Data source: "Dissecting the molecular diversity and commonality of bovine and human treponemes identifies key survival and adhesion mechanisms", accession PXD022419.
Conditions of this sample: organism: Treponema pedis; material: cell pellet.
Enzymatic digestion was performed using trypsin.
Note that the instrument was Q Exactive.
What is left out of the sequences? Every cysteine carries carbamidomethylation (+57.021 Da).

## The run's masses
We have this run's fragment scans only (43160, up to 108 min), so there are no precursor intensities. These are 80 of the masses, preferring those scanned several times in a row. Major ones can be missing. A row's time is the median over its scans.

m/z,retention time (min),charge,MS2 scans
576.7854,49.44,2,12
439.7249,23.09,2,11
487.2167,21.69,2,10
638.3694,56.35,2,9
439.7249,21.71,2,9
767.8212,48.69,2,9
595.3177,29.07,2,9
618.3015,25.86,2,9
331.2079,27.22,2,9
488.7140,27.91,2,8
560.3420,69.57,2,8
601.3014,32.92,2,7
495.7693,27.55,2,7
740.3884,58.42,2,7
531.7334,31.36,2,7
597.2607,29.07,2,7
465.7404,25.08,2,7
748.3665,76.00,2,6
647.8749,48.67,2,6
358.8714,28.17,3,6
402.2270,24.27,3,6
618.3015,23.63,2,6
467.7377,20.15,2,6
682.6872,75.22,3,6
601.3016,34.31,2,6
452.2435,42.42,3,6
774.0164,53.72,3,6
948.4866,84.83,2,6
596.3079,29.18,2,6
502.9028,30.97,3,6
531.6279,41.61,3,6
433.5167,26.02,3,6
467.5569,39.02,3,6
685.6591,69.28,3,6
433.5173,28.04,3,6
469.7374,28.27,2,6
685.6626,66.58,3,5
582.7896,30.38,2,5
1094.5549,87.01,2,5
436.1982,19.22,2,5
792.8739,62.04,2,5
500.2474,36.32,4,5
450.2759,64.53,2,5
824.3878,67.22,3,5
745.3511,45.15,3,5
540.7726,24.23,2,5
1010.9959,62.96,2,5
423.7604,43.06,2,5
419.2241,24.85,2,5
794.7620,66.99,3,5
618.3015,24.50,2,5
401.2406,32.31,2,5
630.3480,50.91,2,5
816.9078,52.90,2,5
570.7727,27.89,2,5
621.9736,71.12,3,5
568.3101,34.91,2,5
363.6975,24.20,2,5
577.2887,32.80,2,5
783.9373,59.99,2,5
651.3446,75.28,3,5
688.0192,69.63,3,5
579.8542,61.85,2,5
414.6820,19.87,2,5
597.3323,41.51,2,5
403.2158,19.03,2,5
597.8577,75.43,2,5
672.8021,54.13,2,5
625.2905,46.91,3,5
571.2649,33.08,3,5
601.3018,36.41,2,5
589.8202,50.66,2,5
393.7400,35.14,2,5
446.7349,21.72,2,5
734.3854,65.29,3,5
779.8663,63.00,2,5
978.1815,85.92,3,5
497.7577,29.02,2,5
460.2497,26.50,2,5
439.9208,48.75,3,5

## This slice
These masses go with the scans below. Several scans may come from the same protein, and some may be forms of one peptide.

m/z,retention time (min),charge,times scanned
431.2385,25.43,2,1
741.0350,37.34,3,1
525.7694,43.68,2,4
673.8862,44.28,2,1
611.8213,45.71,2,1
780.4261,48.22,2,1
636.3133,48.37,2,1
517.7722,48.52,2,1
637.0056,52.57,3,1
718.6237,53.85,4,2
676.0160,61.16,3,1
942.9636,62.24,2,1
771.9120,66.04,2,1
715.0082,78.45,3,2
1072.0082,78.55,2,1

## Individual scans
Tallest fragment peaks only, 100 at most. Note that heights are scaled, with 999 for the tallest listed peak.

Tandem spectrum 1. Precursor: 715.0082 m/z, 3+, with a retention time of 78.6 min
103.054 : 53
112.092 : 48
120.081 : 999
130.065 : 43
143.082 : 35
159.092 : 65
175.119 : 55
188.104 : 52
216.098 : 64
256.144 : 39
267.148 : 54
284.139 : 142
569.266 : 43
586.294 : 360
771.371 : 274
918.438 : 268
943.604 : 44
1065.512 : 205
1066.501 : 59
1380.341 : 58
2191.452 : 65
Ions assigned: 175.119 y1; 586.294 y5; 771.371 y7; 918.438 y8; 1065.512 y9; 216.098 b2; 569.266 y5-17; 188.104 a2; 256.144 int PW-28; 284.139 int PW; 120.081 immonium F; 159.092 immonium W
Ranked matches:
1) NTIDGFPWFFFGQPQGER: 0.90
Protein: Trypsin domain/PDZ (TPE_2201, S5ZWC2, Treponema pedis)

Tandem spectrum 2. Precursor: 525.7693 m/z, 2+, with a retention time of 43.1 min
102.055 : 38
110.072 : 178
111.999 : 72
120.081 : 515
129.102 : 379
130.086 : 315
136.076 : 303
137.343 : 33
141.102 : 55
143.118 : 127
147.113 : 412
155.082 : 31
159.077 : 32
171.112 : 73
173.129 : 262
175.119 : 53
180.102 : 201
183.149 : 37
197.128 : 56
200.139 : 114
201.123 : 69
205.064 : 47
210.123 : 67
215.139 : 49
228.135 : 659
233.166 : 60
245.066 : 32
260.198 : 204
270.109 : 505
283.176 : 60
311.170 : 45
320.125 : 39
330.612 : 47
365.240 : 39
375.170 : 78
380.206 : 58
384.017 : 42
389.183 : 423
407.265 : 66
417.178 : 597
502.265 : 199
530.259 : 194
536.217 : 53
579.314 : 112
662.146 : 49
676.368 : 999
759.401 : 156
Ions assigned: 147.113 y1; 260.198 y2; 407.265 y3; 579.314 y5; 676.368 y6; 228.135 b3; 375.170 b4; 129.102 y1-18; 130.086 y1-17; 759.401 y7-64; 210.123 b3-18; 311.170 b4-64; 200.139 a3; 143.118 int GI-28; 155.082 int PG; 171.112 int GI; 270.109 int PGD; 320.125 int GDF; 417.178 int PGDF; 530.259 int PGDFI; 120.081 immonium F
Ranked matches:
1) GGIM(+15.99)PGDFIK: 0.99
Protein: Trypsin domain/PDZ (TPE_2201, S5ZWC2, Treponema pedis)

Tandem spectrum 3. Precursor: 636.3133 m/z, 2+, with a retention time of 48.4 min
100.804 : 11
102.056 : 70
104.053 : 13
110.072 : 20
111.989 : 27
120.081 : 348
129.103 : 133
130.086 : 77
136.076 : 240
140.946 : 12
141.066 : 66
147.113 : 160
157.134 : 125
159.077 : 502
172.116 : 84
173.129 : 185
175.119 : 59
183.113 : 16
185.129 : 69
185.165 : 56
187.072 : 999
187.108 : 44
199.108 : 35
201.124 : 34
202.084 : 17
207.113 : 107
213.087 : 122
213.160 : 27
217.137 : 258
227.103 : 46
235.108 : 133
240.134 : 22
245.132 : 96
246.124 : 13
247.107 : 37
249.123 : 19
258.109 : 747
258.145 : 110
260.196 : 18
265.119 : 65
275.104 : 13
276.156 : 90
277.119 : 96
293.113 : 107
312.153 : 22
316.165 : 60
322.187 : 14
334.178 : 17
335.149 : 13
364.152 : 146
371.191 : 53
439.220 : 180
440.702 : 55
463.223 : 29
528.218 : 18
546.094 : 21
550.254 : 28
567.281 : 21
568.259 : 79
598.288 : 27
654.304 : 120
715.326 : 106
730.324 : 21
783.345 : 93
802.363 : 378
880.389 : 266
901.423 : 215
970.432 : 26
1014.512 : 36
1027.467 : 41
Ions assigned: 147.113 y1; 276.156 y2; 439.220 y3; 568.259 y4; 715.326 y5; 802.363 y6; 901.423 y7; 1014.512 y8; 187.072 b2; 258.109 b3; 371.191 b4; 129.103 y1-18; 130.086 y1-17; 258.145 y2-18; 550.254 y4-18; 159.077 a2; 157.134 int AL-28; 185.129 int AL; 185.165 int LV-28; 187.108 int VS; 207.113 int SF-28; 213.160 int LV; 235.108 int SF; 249.123 int FE-28; 265.119 int EY-28; 275.104 int EY-18; 277.119 int FE; 293.113 int EY; 316.165 int VSF-18; 334.178 int VSF; 364.152 int SFE; 102.056 immonium E; 120.081 immonium F; 136.076 immonium Y
Ranked matches:
1) DAALVSFEYEK: 0.99
Protein: Trypsin domain/PDZ (TPE_2201, S5ZWC2, Treponema pedis)

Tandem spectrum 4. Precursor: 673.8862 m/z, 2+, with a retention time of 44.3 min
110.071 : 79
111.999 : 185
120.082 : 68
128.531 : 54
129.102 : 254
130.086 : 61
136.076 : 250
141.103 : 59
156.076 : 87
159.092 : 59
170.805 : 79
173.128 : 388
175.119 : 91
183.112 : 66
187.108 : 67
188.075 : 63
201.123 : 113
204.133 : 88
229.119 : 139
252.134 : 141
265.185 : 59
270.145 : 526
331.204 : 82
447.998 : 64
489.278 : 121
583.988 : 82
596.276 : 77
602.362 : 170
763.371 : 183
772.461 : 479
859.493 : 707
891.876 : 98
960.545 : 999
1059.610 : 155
Ions assigned: 175.119 y1; 331.204 y3; 489.278 y5; 602.362 y6; 772.461 y8; 859.493 y9; 960.545 y10; 1059.610 y11; 187.108 b2; 270.145 b3-18; 173.128 int TV-28; 183.112 int TV-18; 201.123 int TV
Ranked matches:
1) VSTVTSGIISAVGR: 0.99
Protein: Trypsin domain/PDZ (TPE_2201, S5ZWC2, Treponema pedis)

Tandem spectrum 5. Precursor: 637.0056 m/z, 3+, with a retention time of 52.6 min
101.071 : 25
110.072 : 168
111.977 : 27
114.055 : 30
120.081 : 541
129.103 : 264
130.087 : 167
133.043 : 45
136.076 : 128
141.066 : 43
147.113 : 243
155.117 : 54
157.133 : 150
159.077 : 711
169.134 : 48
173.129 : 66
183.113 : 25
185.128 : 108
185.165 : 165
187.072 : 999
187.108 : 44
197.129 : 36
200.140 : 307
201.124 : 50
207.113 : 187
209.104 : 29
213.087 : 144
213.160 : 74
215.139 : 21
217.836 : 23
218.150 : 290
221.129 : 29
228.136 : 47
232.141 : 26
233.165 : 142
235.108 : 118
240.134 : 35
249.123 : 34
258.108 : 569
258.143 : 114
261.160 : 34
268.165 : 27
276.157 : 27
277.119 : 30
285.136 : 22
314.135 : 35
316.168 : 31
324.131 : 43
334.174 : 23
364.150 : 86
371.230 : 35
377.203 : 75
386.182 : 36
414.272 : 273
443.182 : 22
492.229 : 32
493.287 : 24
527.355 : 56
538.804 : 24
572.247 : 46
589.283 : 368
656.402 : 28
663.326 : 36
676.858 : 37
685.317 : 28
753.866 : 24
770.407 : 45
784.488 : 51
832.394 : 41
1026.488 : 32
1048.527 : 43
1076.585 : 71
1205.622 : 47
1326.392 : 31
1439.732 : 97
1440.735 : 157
Relative to scan 3, this peptide measures about 637.38 Da heavier. Shared peaks include that scan's b2, b3 and y1. Moved by the same mass: that scan's y3 to 1076.585 (y9 here), y4 to 1205.622 (y10 here), y6 to 1439.732 (y12 here).
Ions assigned: 147.113 y1; 218.150 y2; 414.272 y4; 527.355 y5; 656.402 y6; 784.488 y7; 1076.585 y9; 538.804 y9^2; 1205.622 y10; 676.858 y11^2; 1439.732 y12; 187.072 b2; 258.108 b3; 129.103 y1-18; 130.087 y1-17; 200.140 y2-18; 201.124 y2-17; 159.077 a2; 157.133 int AL-28; 169.134 int PV-28; 185.128 int AL; 185.165 int LV-28; 187.108 int VS; 197.129 int PV; 207.113 int SF-28; 213.160 int LV; 235.108 int SF; 240.134 int EK-18; 249.123 int FE-28; 258.143 int EK; 268.165 int PVA; 277.119 int FE; 316.168 int VSF-18; 334.174 int VSF; 364.150 int SFE; 371.230 int KEL; 120.081 immonium F; 136.076 immonium Y; 1440.735 y12 iso1
Ranked matches:
1) DAALVSFEYEKELPVAK: 0.99
Protein: Trypsin domain/PDZ (TPE_2201, S5ZWC2, Treponema pedis)
Likely interfering peptide: LFTFHADICTLPDTEK, charge 3, m/z 636.65; its peaks: 261.160 b2; 276.157 y2; 377.203 y3; 492.229 y4; 589.283 y5; 832.394 b7

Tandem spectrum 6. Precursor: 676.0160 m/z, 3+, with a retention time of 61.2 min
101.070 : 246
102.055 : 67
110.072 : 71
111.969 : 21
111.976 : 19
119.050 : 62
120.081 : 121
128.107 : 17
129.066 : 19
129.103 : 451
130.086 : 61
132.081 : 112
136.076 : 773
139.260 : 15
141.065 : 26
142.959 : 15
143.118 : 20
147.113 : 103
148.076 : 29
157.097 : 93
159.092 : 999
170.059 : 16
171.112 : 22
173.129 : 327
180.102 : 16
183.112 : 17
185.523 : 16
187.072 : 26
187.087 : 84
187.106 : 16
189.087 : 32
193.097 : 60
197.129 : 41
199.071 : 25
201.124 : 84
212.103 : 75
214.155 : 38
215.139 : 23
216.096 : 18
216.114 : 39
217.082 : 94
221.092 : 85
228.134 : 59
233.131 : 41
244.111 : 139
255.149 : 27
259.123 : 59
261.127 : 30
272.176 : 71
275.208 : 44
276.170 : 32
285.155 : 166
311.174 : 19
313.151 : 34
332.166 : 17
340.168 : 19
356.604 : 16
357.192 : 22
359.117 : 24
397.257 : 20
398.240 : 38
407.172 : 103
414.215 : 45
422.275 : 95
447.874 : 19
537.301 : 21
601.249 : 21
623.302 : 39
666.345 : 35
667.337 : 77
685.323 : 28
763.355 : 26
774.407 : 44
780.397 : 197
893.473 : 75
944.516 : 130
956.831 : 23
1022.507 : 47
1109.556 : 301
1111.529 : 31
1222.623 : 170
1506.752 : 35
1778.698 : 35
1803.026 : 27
Ions assigned: 147.113 y1; 275.208 y2; 422.275 y3; 537.301 y4; 666.345 y5; 780.397 y6; 893.473 y7; 1022.507 y8; 1109.556 y9; 1222.623 y10; 1506.752 y13; 221.092 b2; 407.172 b3; 129.103 y1-18; 130.086 y1-17; 763.355 y6-17; 667.337 y11-17^2; 193.097 a2; 143.118 int LG-28; 157.097 int GV; 171.112 int LG; 173.129 int LS-28; 183.112 int LS-18; 189.087 int SE-28; 199.071 int SE-18; 201.124 int LS; 217.082 int SE; 228.134 int VQ; 276.170 int FK; 285.155 int GVQ; 357.192 int GWL; 359.117 int NED; 398.240 int LGVQ; 414.215 int GWLG; 101.070 immonium Q; 102.055 immonium E; 120.081 immonium F; 136.076 immonium Y; 159.092 immonium W
Ranked matches:
1) YGWLGVQLSEINEDFKK: 0.99
Protein: Trypsin domain/PDZ (TPE_2201, S5ZWC2, Treponema pedis)

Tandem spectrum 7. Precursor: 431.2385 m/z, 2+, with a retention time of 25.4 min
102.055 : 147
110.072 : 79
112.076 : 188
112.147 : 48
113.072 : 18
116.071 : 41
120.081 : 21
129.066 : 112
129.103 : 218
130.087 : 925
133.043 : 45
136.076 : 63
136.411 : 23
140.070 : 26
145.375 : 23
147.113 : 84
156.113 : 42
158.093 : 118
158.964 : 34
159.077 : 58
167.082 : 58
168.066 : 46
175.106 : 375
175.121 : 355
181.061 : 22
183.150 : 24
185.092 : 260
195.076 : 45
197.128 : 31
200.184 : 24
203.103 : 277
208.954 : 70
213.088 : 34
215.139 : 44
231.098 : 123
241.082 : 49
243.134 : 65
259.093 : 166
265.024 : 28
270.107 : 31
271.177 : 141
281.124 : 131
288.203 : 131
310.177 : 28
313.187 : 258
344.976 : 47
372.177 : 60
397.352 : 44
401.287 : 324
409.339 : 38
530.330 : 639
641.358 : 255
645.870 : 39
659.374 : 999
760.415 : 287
Ions assigned: 175.121 y1; 288.203 y2; 401.287 y3; 530.330 y4; 659.374 y5; 760.415 y6; 203.103 b2; 158.093 y1-17; 271.177 y2-17; 641.358 y5-18; 185.092 b2-18; 175.106 a2; 213.088 int TE-18; 215.139 int EL-28; 231.098 int TE; 241.082 int EE-18; 243.134 int EL; 259.093 int EE; 372.177 int EEL; 102.055 immonium E
Ranked matches:
1) TTEELIR: 0.80
2) TTEEIIR: 0.20
Protein: Trypsin domain/PDZ (TPE_2201, S5ZWC2, Treponema pedis)

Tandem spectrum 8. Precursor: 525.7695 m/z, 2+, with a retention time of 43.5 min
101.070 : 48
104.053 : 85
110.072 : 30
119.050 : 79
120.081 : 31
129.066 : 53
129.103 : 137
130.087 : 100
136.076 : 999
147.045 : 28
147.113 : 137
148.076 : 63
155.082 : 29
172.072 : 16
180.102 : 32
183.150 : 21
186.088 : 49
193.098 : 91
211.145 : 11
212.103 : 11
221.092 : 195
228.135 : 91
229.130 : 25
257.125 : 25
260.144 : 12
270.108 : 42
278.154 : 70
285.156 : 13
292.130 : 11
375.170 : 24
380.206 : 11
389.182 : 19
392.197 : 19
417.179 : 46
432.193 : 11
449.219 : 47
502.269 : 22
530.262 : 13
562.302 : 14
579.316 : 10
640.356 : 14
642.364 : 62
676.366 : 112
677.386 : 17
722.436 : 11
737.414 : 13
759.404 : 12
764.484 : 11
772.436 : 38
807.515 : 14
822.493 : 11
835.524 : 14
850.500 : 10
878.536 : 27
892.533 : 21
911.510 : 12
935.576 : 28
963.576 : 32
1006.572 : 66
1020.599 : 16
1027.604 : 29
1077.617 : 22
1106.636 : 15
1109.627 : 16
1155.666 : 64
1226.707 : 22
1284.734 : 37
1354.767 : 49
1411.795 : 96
Same precursor as scan 2 and at about the same time. Shared peaks include that scan's b3, b4, y1, y5 and y6.
Ions assigned: 147.113 y1; 579.316 y5; 676.366 y6; 228.135 b3; 375.170 b4; 129.103 y1-18; 130.087 y1-17; 759.404 y7-64; 104.053 immonium M; 120.081 immonium F
Ranked matches:
1) GGIM(+15.99)PGDFIK: 0.90
Protein: Trypsin domain/PDZ (TPE_2201, S5ZWC2, Treponema pedis)
Likely interfering peptide: YGAGAGAVRPIIGNMK, charge 3, m/z 525.62; its peaks: 221.092 b2; 278.154 y2; 292.130 b3; 392.197 y3; 449.219 y4; 562.302 y5; 772.436 y7; 1027.604 y9; 1155.666 y11; 1226.707 y12; 1354.767 y14

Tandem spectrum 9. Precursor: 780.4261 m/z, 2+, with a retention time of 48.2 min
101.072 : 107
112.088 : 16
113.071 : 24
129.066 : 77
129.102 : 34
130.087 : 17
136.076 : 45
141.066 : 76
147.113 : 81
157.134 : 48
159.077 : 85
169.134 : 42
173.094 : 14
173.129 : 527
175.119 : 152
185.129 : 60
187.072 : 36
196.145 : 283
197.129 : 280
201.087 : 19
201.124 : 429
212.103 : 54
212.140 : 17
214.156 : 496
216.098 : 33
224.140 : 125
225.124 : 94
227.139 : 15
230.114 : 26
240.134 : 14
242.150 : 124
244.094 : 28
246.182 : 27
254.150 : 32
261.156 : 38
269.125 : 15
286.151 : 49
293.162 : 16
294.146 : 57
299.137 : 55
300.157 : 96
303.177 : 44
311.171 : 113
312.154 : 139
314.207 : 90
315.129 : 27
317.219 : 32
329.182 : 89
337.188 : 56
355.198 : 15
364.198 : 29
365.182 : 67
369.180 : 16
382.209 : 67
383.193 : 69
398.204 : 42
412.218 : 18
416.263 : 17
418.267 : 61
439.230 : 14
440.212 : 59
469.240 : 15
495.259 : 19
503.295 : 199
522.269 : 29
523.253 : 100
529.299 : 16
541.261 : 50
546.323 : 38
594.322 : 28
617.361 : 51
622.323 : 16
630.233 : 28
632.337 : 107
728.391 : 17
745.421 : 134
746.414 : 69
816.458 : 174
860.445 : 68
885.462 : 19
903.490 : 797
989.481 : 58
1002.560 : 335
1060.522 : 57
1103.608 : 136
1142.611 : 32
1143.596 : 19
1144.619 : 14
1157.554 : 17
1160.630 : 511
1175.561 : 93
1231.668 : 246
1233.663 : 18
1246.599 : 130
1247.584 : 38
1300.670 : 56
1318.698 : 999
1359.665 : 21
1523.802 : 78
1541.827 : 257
Ions assigned: 175.119 y1; 303.177 y2; 416.263 y3; 503.295 y4; 632.337 y5; 745.421 y6; 816.458 y7; 903.490 y8; 1002.560 y9; 1103.608 y10; 1160.630 y11; 1231.668 y12; 1318.698 y13; 242.150 b2; 329.182 b3; 286.151 y2-17; 728.391 y6-17; 1142.611 y11-18; 1143.596 y11-17; 224.140 b2-18; 225.124 b2-17; 311.171 b3-18; 312.154 b3-17; 382.209 b4-18; 383.193 b4-17; 439.230 b5-18; 440.212 b5-17; 541.261 b6-17; 101.072 a1; 214.156 a2; 129.066 int AG; 141.066 int SA-18; 157.134 int AL-28; 159.077 int SA; 185.129 int AL; 212.103 int AGT-18; 216.098 int SAG; 230.114 int AGT; 112.088 immonium R-17
Ranked matches:
1) QLSAGTVSALESLQR: 0.99
Protein: Trypsin domain/PDZ (TPE_2201, S5ZWC2, Treponema pedis)
Likely interfering peptide: SIIADAENEAQTAVK, charge 2, m/z 780.40; its peaks: 147.113 y1; 201.124 b2; 246.182 y2; 314.207 b3; 317.219 y3; 418.267 y4; 546.323 y5; 617.361 y6; 860.445 y8; 1060.522 y10; 1175.561 y11; 1246.599 y12

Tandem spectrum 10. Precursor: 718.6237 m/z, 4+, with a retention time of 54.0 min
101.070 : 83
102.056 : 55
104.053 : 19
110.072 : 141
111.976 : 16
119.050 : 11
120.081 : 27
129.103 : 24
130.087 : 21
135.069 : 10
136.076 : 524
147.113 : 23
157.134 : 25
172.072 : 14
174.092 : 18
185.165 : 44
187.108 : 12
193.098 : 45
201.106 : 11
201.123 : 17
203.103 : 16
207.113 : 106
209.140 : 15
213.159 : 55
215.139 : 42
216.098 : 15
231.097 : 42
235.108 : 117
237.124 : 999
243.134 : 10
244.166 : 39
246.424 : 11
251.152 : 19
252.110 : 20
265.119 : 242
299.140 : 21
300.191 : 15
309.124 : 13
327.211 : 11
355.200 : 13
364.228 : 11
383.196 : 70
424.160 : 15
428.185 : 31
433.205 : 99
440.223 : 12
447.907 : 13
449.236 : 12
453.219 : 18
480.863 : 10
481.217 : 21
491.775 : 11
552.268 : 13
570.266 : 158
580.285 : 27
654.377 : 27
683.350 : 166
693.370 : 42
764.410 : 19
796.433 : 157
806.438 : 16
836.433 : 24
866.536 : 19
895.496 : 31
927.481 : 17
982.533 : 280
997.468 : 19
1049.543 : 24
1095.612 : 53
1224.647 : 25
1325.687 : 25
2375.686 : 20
Ions assigned: 147.113 y1; 433.205 y4; 570.266 y5; 683.350 y6; 796.433 y7; 895.496 y8; 982.533 y9; 491.775 y9^2; 1095.612 y10; 1224.647 y11; 1325.687 y12; 265.119 b2; 428.185 b3; 129.103 y1-18; 130.087 y1-17; 481.217 b4-18; 237.124 a2; 172.072 int GN; 185.165 int VI-28; 187.108 int SV; 201.123 int IS; 203.103 int TE-28; 207.113 int YA-28; 213.159 int VI; 215.139 int IT; 216.098 int TN; 231.097 int TE; 235.108 int YA; 243.134 int EI; 251.152 int LH; 252.110 int HN; 300.191 int ISV; 424.160 int HNGD; 101.070 immonium Q; 102.056 immonium E; 110.072 immonium H; 136.076 immonium Y
Ranked matches:
1) TYYAITNQHVIGNATEISVILHNGDK: 0.90
Protein: Trypsin domain/PDZ (TPE_2201, S5ZWC2, Treponema pedis)

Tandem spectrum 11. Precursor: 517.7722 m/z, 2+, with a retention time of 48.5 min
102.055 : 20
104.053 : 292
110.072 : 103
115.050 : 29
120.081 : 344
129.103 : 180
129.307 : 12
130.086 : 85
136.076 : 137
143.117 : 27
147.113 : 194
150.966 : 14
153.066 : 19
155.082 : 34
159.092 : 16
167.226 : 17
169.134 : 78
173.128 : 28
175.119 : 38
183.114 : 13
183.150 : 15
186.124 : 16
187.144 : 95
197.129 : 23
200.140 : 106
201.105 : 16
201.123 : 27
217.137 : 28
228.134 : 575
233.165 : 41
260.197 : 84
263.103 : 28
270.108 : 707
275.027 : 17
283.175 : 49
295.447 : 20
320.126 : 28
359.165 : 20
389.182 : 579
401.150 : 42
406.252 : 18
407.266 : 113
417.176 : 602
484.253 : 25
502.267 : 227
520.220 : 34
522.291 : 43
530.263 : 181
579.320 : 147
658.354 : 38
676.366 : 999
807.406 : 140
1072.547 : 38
Relative to scan 2, this peptide measures about 15.99 Da lighter. Shared peaks include that scan's b3, y1, y2, y3 and y6.
Ions assigned: 147.113 y1; 260.197 y2; 407.266 y3; 522.291 y4; 676.366 y6; 807.406 y7; 115.050 b2; 228.134 b3; 129.103 y1-18; 130.086 y1-17; 658.354 y6-18; 200.140 a3; 155.082 int PG; 263.103 int DF; 270.108 int PGD; 320.126 int GDF; 401.150 int MPGD; 417.176 int PGDF; 530.263 int PGDFI; 104.053 immonium M; 120.081 immonium F
Ranked matches:
1) GGIMPGDFIK: 0.99
Protein: Trypsin domain/PDZ (TPE_2201, S5ZWC2, Treponema pedis)

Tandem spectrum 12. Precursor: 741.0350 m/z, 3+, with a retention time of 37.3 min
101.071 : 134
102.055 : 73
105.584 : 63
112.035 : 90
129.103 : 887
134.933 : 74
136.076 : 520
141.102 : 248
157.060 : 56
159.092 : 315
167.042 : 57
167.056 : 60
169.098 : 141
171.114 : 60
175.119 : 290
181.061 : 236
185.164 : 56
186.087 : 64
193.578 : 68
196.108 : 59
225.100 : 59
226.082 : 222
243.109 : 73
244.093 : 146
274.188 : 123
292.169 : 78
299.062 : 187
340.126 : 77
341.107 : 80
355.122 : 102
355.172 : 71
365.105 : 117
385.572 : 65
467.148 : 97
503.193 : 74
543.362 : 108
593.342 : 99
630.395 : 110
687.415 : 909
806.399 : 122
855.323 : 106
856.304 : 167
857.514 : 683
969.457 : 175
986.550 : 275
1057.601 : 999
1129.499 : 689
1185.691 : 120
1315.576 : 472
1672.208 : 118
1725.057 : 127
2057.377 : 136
Ions assigned: 175.119 y1; 274.188 y2; 543.362 y5; 630.395 y6; 687.415 y7; 857.514 y9; 1057.601 y11; 1185.691 y12; 243.109 b2; 225.100 b2-18; 226.082 b2-17; 340.126 b3-18; 341.107 b3-17; 855.323 b8-18; 856.304 b8-17; 101.071 a1; 171.114 int GL; 186.087 int GQ; 244.093 int NE; 102.055 immonium E; 136.076 immonium Y
Ranked matches:
1) QNDSGQNEYKAEGLGSGVIVR: 0.99
Protein: Trypsin domain/PDZ (TPE_2201, S5ZWC2, Treponema pedis)

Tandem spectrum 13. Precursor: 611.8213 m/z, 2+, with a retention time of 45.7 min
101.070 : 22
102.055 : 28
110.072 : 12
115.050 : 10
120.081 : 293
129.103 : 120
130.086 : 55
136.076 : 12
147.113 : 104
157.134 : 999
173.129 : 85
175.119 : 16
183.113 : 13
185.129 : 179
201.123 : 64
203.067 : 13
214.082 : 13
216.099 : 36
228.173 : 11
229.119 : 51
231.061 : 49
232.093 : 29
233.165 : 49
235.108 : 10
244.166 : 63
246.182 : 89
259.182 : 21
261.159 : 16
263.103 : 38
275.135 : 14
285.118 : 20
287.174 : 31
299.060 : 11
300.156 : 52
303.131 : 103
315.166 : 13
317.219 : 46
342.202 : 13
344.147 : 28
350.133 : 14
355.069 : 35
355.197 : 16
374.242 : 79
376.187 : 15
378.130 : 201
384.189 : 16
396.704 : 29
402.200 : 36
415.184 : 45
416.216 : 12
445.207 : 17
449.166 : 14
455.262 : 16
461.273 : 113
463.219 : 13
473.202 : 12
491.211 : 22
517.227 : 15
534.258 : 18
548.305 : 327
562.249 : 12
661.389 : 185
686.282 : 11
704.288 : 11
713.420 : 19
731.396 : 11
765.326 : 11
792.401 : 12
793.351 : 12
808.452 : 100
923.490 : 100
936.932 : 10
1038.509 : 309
Ions assigned: 147.113 y1; 246.182 y2; 317.219 y3; 374.242 y4; 461.273 y5; 548.305 y6; 661.389 y7; 808.452 y8; 923.490 y9; 1038.509 y10; 185.129 b2; 300.156 b3; 415.184 b4; 562.249 b5; 129.103 y1-18; 130.086 y1-17; 228.173 y2-18; 157.134 a2; 534.258 a5; 173.129 int IS-28; 183.113 int IS-18; 201.123 int IS; 203.067 int DD-28; 214.082 int SSG-18; 216.099 int SGA; 229.119 int ID; 231.061 int DD; 232.093 int SSG; 233.165 int FI-28; 235.108 int DF-28; 261.159 int FI; 263.103 int DF; 303.131 int SSGA; 315.166 int SGAV; 344.147 int IDD; 376.187 int DFI; 378.130 int DDF; 463.219 int DFIS; 491.211 int IDDF; 120.081 immonium F
Ranked matches:
1) AIDDFISSGAVK: 0.99
Protein: Trypsin domain/PDZ (TPE_2201, S5ZWC2, Treponema pedis)

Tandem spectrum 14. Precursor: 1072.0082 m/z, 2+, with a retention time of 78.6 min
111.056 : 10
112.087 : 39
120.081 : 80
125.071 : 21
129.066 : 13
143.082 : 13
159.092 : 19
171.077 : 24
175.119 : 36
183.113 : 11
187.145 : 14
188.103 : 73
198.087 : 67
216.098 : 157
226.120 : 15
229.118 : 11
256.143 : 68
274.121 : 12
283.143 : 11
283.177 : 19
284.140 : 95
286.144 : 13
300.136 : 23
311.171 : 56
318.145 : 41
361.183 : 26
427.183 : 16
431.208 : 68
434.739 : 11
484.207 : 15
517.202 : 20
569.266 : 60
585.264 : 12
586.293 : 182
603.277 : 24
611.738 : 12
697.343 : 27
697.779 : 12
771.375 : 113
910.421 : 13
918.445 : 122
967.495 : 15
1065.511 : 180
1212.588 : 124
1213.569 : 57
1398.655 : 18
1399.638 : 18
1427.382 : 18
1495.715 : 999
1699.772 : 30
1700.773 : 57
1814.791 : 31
Same neutral mass as scan 1, in a different charge state and at about the same time. Recurring here: that scan's b2, y1, y5, y7, y8 and y9.
Ions assigned: 175.119 y1; 361.183 y3; 586.293 y5; 771.375 y7; 918.445 y8; 1065.511 y9; 1212.588 y10; 1398.655 y11; 1495.715 y12; 216.098 b2; 569.266 y5-17; 198.087 b2-18; 311.171 b3-18; 427.183 b4-17; 484.207 b5-17; 188.103 a2; 226.120 int QP; 229.118 int ID; 256.143 int PW-28; 284.140 int PW; 431.208 int FPW; 112.087 immonium R-17; 120.081 immonium F; 159.092 immonium W
Ranked matches:
1) NTIDGFPWFFFGQPQGER: 0.99
Protein: Trypsin domain/PDZ (TPE_2201, S5ZWC2, Treponema pedis)

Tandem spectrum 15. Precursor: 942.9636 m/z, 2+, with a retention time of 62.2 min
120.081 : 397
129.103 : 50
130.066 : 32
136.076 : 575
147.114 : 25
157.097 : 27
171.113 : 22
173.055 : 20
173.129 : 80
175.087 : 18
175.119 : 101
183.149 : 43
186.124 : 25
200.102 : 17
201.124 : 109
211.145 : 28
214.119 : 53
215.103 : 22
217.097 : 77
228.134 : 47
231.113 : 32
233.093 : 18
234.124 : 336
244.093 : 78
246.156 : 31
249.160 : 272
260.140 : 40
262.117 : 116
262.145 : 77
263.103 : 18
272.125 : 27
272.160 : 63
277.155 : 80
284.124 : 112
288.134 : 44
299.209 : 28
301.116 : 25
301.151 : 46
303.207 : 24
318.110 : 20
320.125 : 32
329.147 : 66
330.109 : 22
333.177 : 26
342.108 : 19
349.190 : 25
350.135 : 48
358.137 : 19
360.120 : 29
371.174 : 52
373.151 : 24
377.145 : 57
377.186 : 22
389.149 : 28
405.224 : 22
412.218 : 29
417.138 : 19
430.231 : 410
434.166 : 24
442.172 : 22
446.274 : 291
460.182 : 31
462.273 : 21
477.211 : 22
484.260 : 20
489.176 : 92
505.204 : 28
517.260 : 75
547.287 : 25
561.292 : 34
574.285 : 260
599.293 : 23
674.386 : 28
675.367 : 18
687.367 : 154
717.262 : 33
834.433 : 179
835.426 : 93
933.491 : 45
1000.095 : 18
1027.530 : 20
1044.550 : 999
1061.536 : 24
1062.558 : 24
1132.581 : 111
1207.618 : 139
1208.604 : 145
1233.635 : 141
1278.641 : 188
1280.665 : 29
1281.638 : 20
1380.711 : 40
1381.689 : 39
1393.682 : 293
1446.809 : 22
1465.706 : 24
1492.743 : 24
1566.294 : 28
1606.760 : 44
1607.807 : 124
Ions assigned: 147.114 y1; 333.177 y3; 430.231 y4; 517.260 y5; 574.285 y6; 687.367 y7; 834.433 y8; 933.491 y9; 1132.581 y11; 1233.635 y12; 1380.711 y13; 262.117 b2; 377.145 b3; 434.166 b4; 505.204 b5; 129.103 y1-18; 412.218 y4-18; 1044.550 y10-17; 360.120 b3-17; 417.138 b4-17; 1606.760 b16-17; 234.124 a2; 477.211 a5; 171.113 int LG; 173.055 int DG; 200.102 int AQ; 228.134 int QV; 244.093 int DGA; 263.103 int FD; 284.124 int PAD; 301.151 int TAQ; 320.125 int FDG; 120.081 immonium F
Ranked matches:
1) NFDGAFTAQVFLGSPADK: 0.99
Protein: Trypsin domain/PDZ (TPE_2201, S5ZWC2, Treponema pedis)

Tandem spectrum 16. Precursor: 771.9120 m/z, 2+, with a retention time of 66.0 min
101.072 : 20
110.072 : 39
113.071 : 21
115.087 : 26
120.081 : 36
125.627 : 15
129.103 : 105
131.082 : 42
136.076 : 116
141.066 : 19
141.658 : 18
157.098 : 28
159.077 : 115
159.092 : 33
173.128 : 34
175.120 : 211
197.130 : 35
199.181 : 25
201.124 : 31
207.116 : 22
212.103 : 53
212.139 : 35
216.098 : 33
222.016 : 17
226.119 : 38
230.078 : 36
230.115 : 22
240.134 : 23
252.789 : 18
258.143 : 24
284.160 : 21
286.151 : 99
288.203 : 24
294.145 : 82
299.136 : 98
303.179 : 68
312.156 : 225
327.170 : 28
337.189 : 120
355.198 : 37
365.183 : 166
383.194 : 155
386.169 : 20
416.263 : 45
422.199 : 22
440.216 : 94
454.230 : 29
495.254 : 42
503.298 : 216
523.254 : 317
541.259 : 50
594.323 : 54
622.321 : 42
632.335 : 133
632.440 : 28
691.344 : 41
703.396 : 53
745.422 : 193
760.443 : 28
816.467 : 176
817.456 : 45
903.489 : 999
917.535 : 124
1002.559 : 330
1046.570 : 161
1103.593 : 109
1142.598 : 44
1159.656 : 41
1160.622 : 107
Against scan 9, the neutral mass is about 17.03 Da lighter. The peaks in common include scan 9's y4, y5, y6, y7, y8, y9, y10 and y11. Moved by the same mass: scan 9's b3 to 312.156.
Ions assigned: 175.120 y1; 303.179 y2; 416.263 y3; 503.298 y4; 632.335 y5; 745.422 y6; 816.467 y7; 903.489 y8; 1002.559 y9; 1103.593 y10; 1160.622 y11; 312.156 b3; 383.194 b4; 440.216 b5; 541.259 b6; 286.151 y2-17; 207.116 b2-18; 294.145 b3-18; 365.183 b4-18; 422.199 b5-18; 523.254 b6-18; 622.321 b7-18; 197.130 a2; 284.160 a3; 355.198 a4; 131.082 int SA-28; 141.066 int SA-18; 159.077 int SA; 173.128 int LS-28; 201.124 int LS; 212.103 int AGT-18; 216.098 int SAG; 230.115 int AGT; 101.072 immonium Q
Ranked matches:
1) (-17.03)-QLSAGTVSALESLQR: 0.99
Protein: Trypsin domain/PDZ (TPE_2201, S5ZWC2, Treponema pedis)

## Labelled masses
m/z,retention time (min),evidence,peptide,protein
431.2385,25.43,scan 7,TTEELIR (I or L uncertain),Trypsin domain/PDZ (S5ZWC2)
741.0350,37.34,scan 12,QNDSGQNEYKAEGLGSGVIVR,Trypsin domain/PDZ (S5ZWC2)
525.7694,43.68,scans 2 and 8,GGIM(+15.99)PGDFIK,Trypsin domain/PDZ (S5ZWC2)
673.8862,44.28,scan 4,VSTVTSGIISAVGR,Trypsin domain/PDZ (S5ZWC2)
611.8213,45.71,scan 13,AIDDFISSGAVK,Trypsin domain/PDZ (S5ZWC2)
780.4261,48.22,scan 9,QLSAGTVSALESLQR,Trypsin domain/PDZ (S5ZWC2)
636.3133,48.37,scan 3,DAALVSFEYEK,Trypsin domain/PDZ (S5ZWC2)
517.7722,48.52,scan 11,GGIMPGDFIK,Trypsin domain/PDZ (S5ZWC2)
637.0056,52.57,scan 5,DAALVSFEYEKELPVAK,Trypsin domain/PDZ (S5ZWC2)
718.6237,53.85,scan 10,TYYAITNQHVIGNATEISVILHNGDK,Trypsin domain/PDZ (S5ZWC2)
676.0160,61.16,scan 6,YGWLGVQLSEINEDFKK,Trypsin domain/PDZ (S5ZWC2)
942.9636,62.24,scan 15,NFDGAFTAQVFLGSPADK,Trypsin domain/PDZ (S5ZWC2)
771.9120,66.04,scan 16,(-17.03)-QLSAGTVSALESLQR,Trypsin domain/PDZ (S5ZWC2)
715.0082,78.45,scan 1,NTIDGFPWFFFGQPQGER,Trypsin domain/PDZ (S5ZWC2)
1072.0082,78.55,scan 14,NTIDGFPWFFFGQPQGER,Trypsin domain/PDZ (S5ZWC2)

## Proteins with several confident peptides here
- Scans 1, 2, 3, 4, 5, 6, 7, 8, 9, 10, 11, 12, 13, 14, 15 and 16: 12 peptides of Trypsin domain/PDZ (TPE_2201, S5ZWC2, Treponema pedis). These scans cover residues 48-62, 88-126, 131-156, 169-185, 208-221, 285-313, 319-346 and 355-361 of its 494 residues.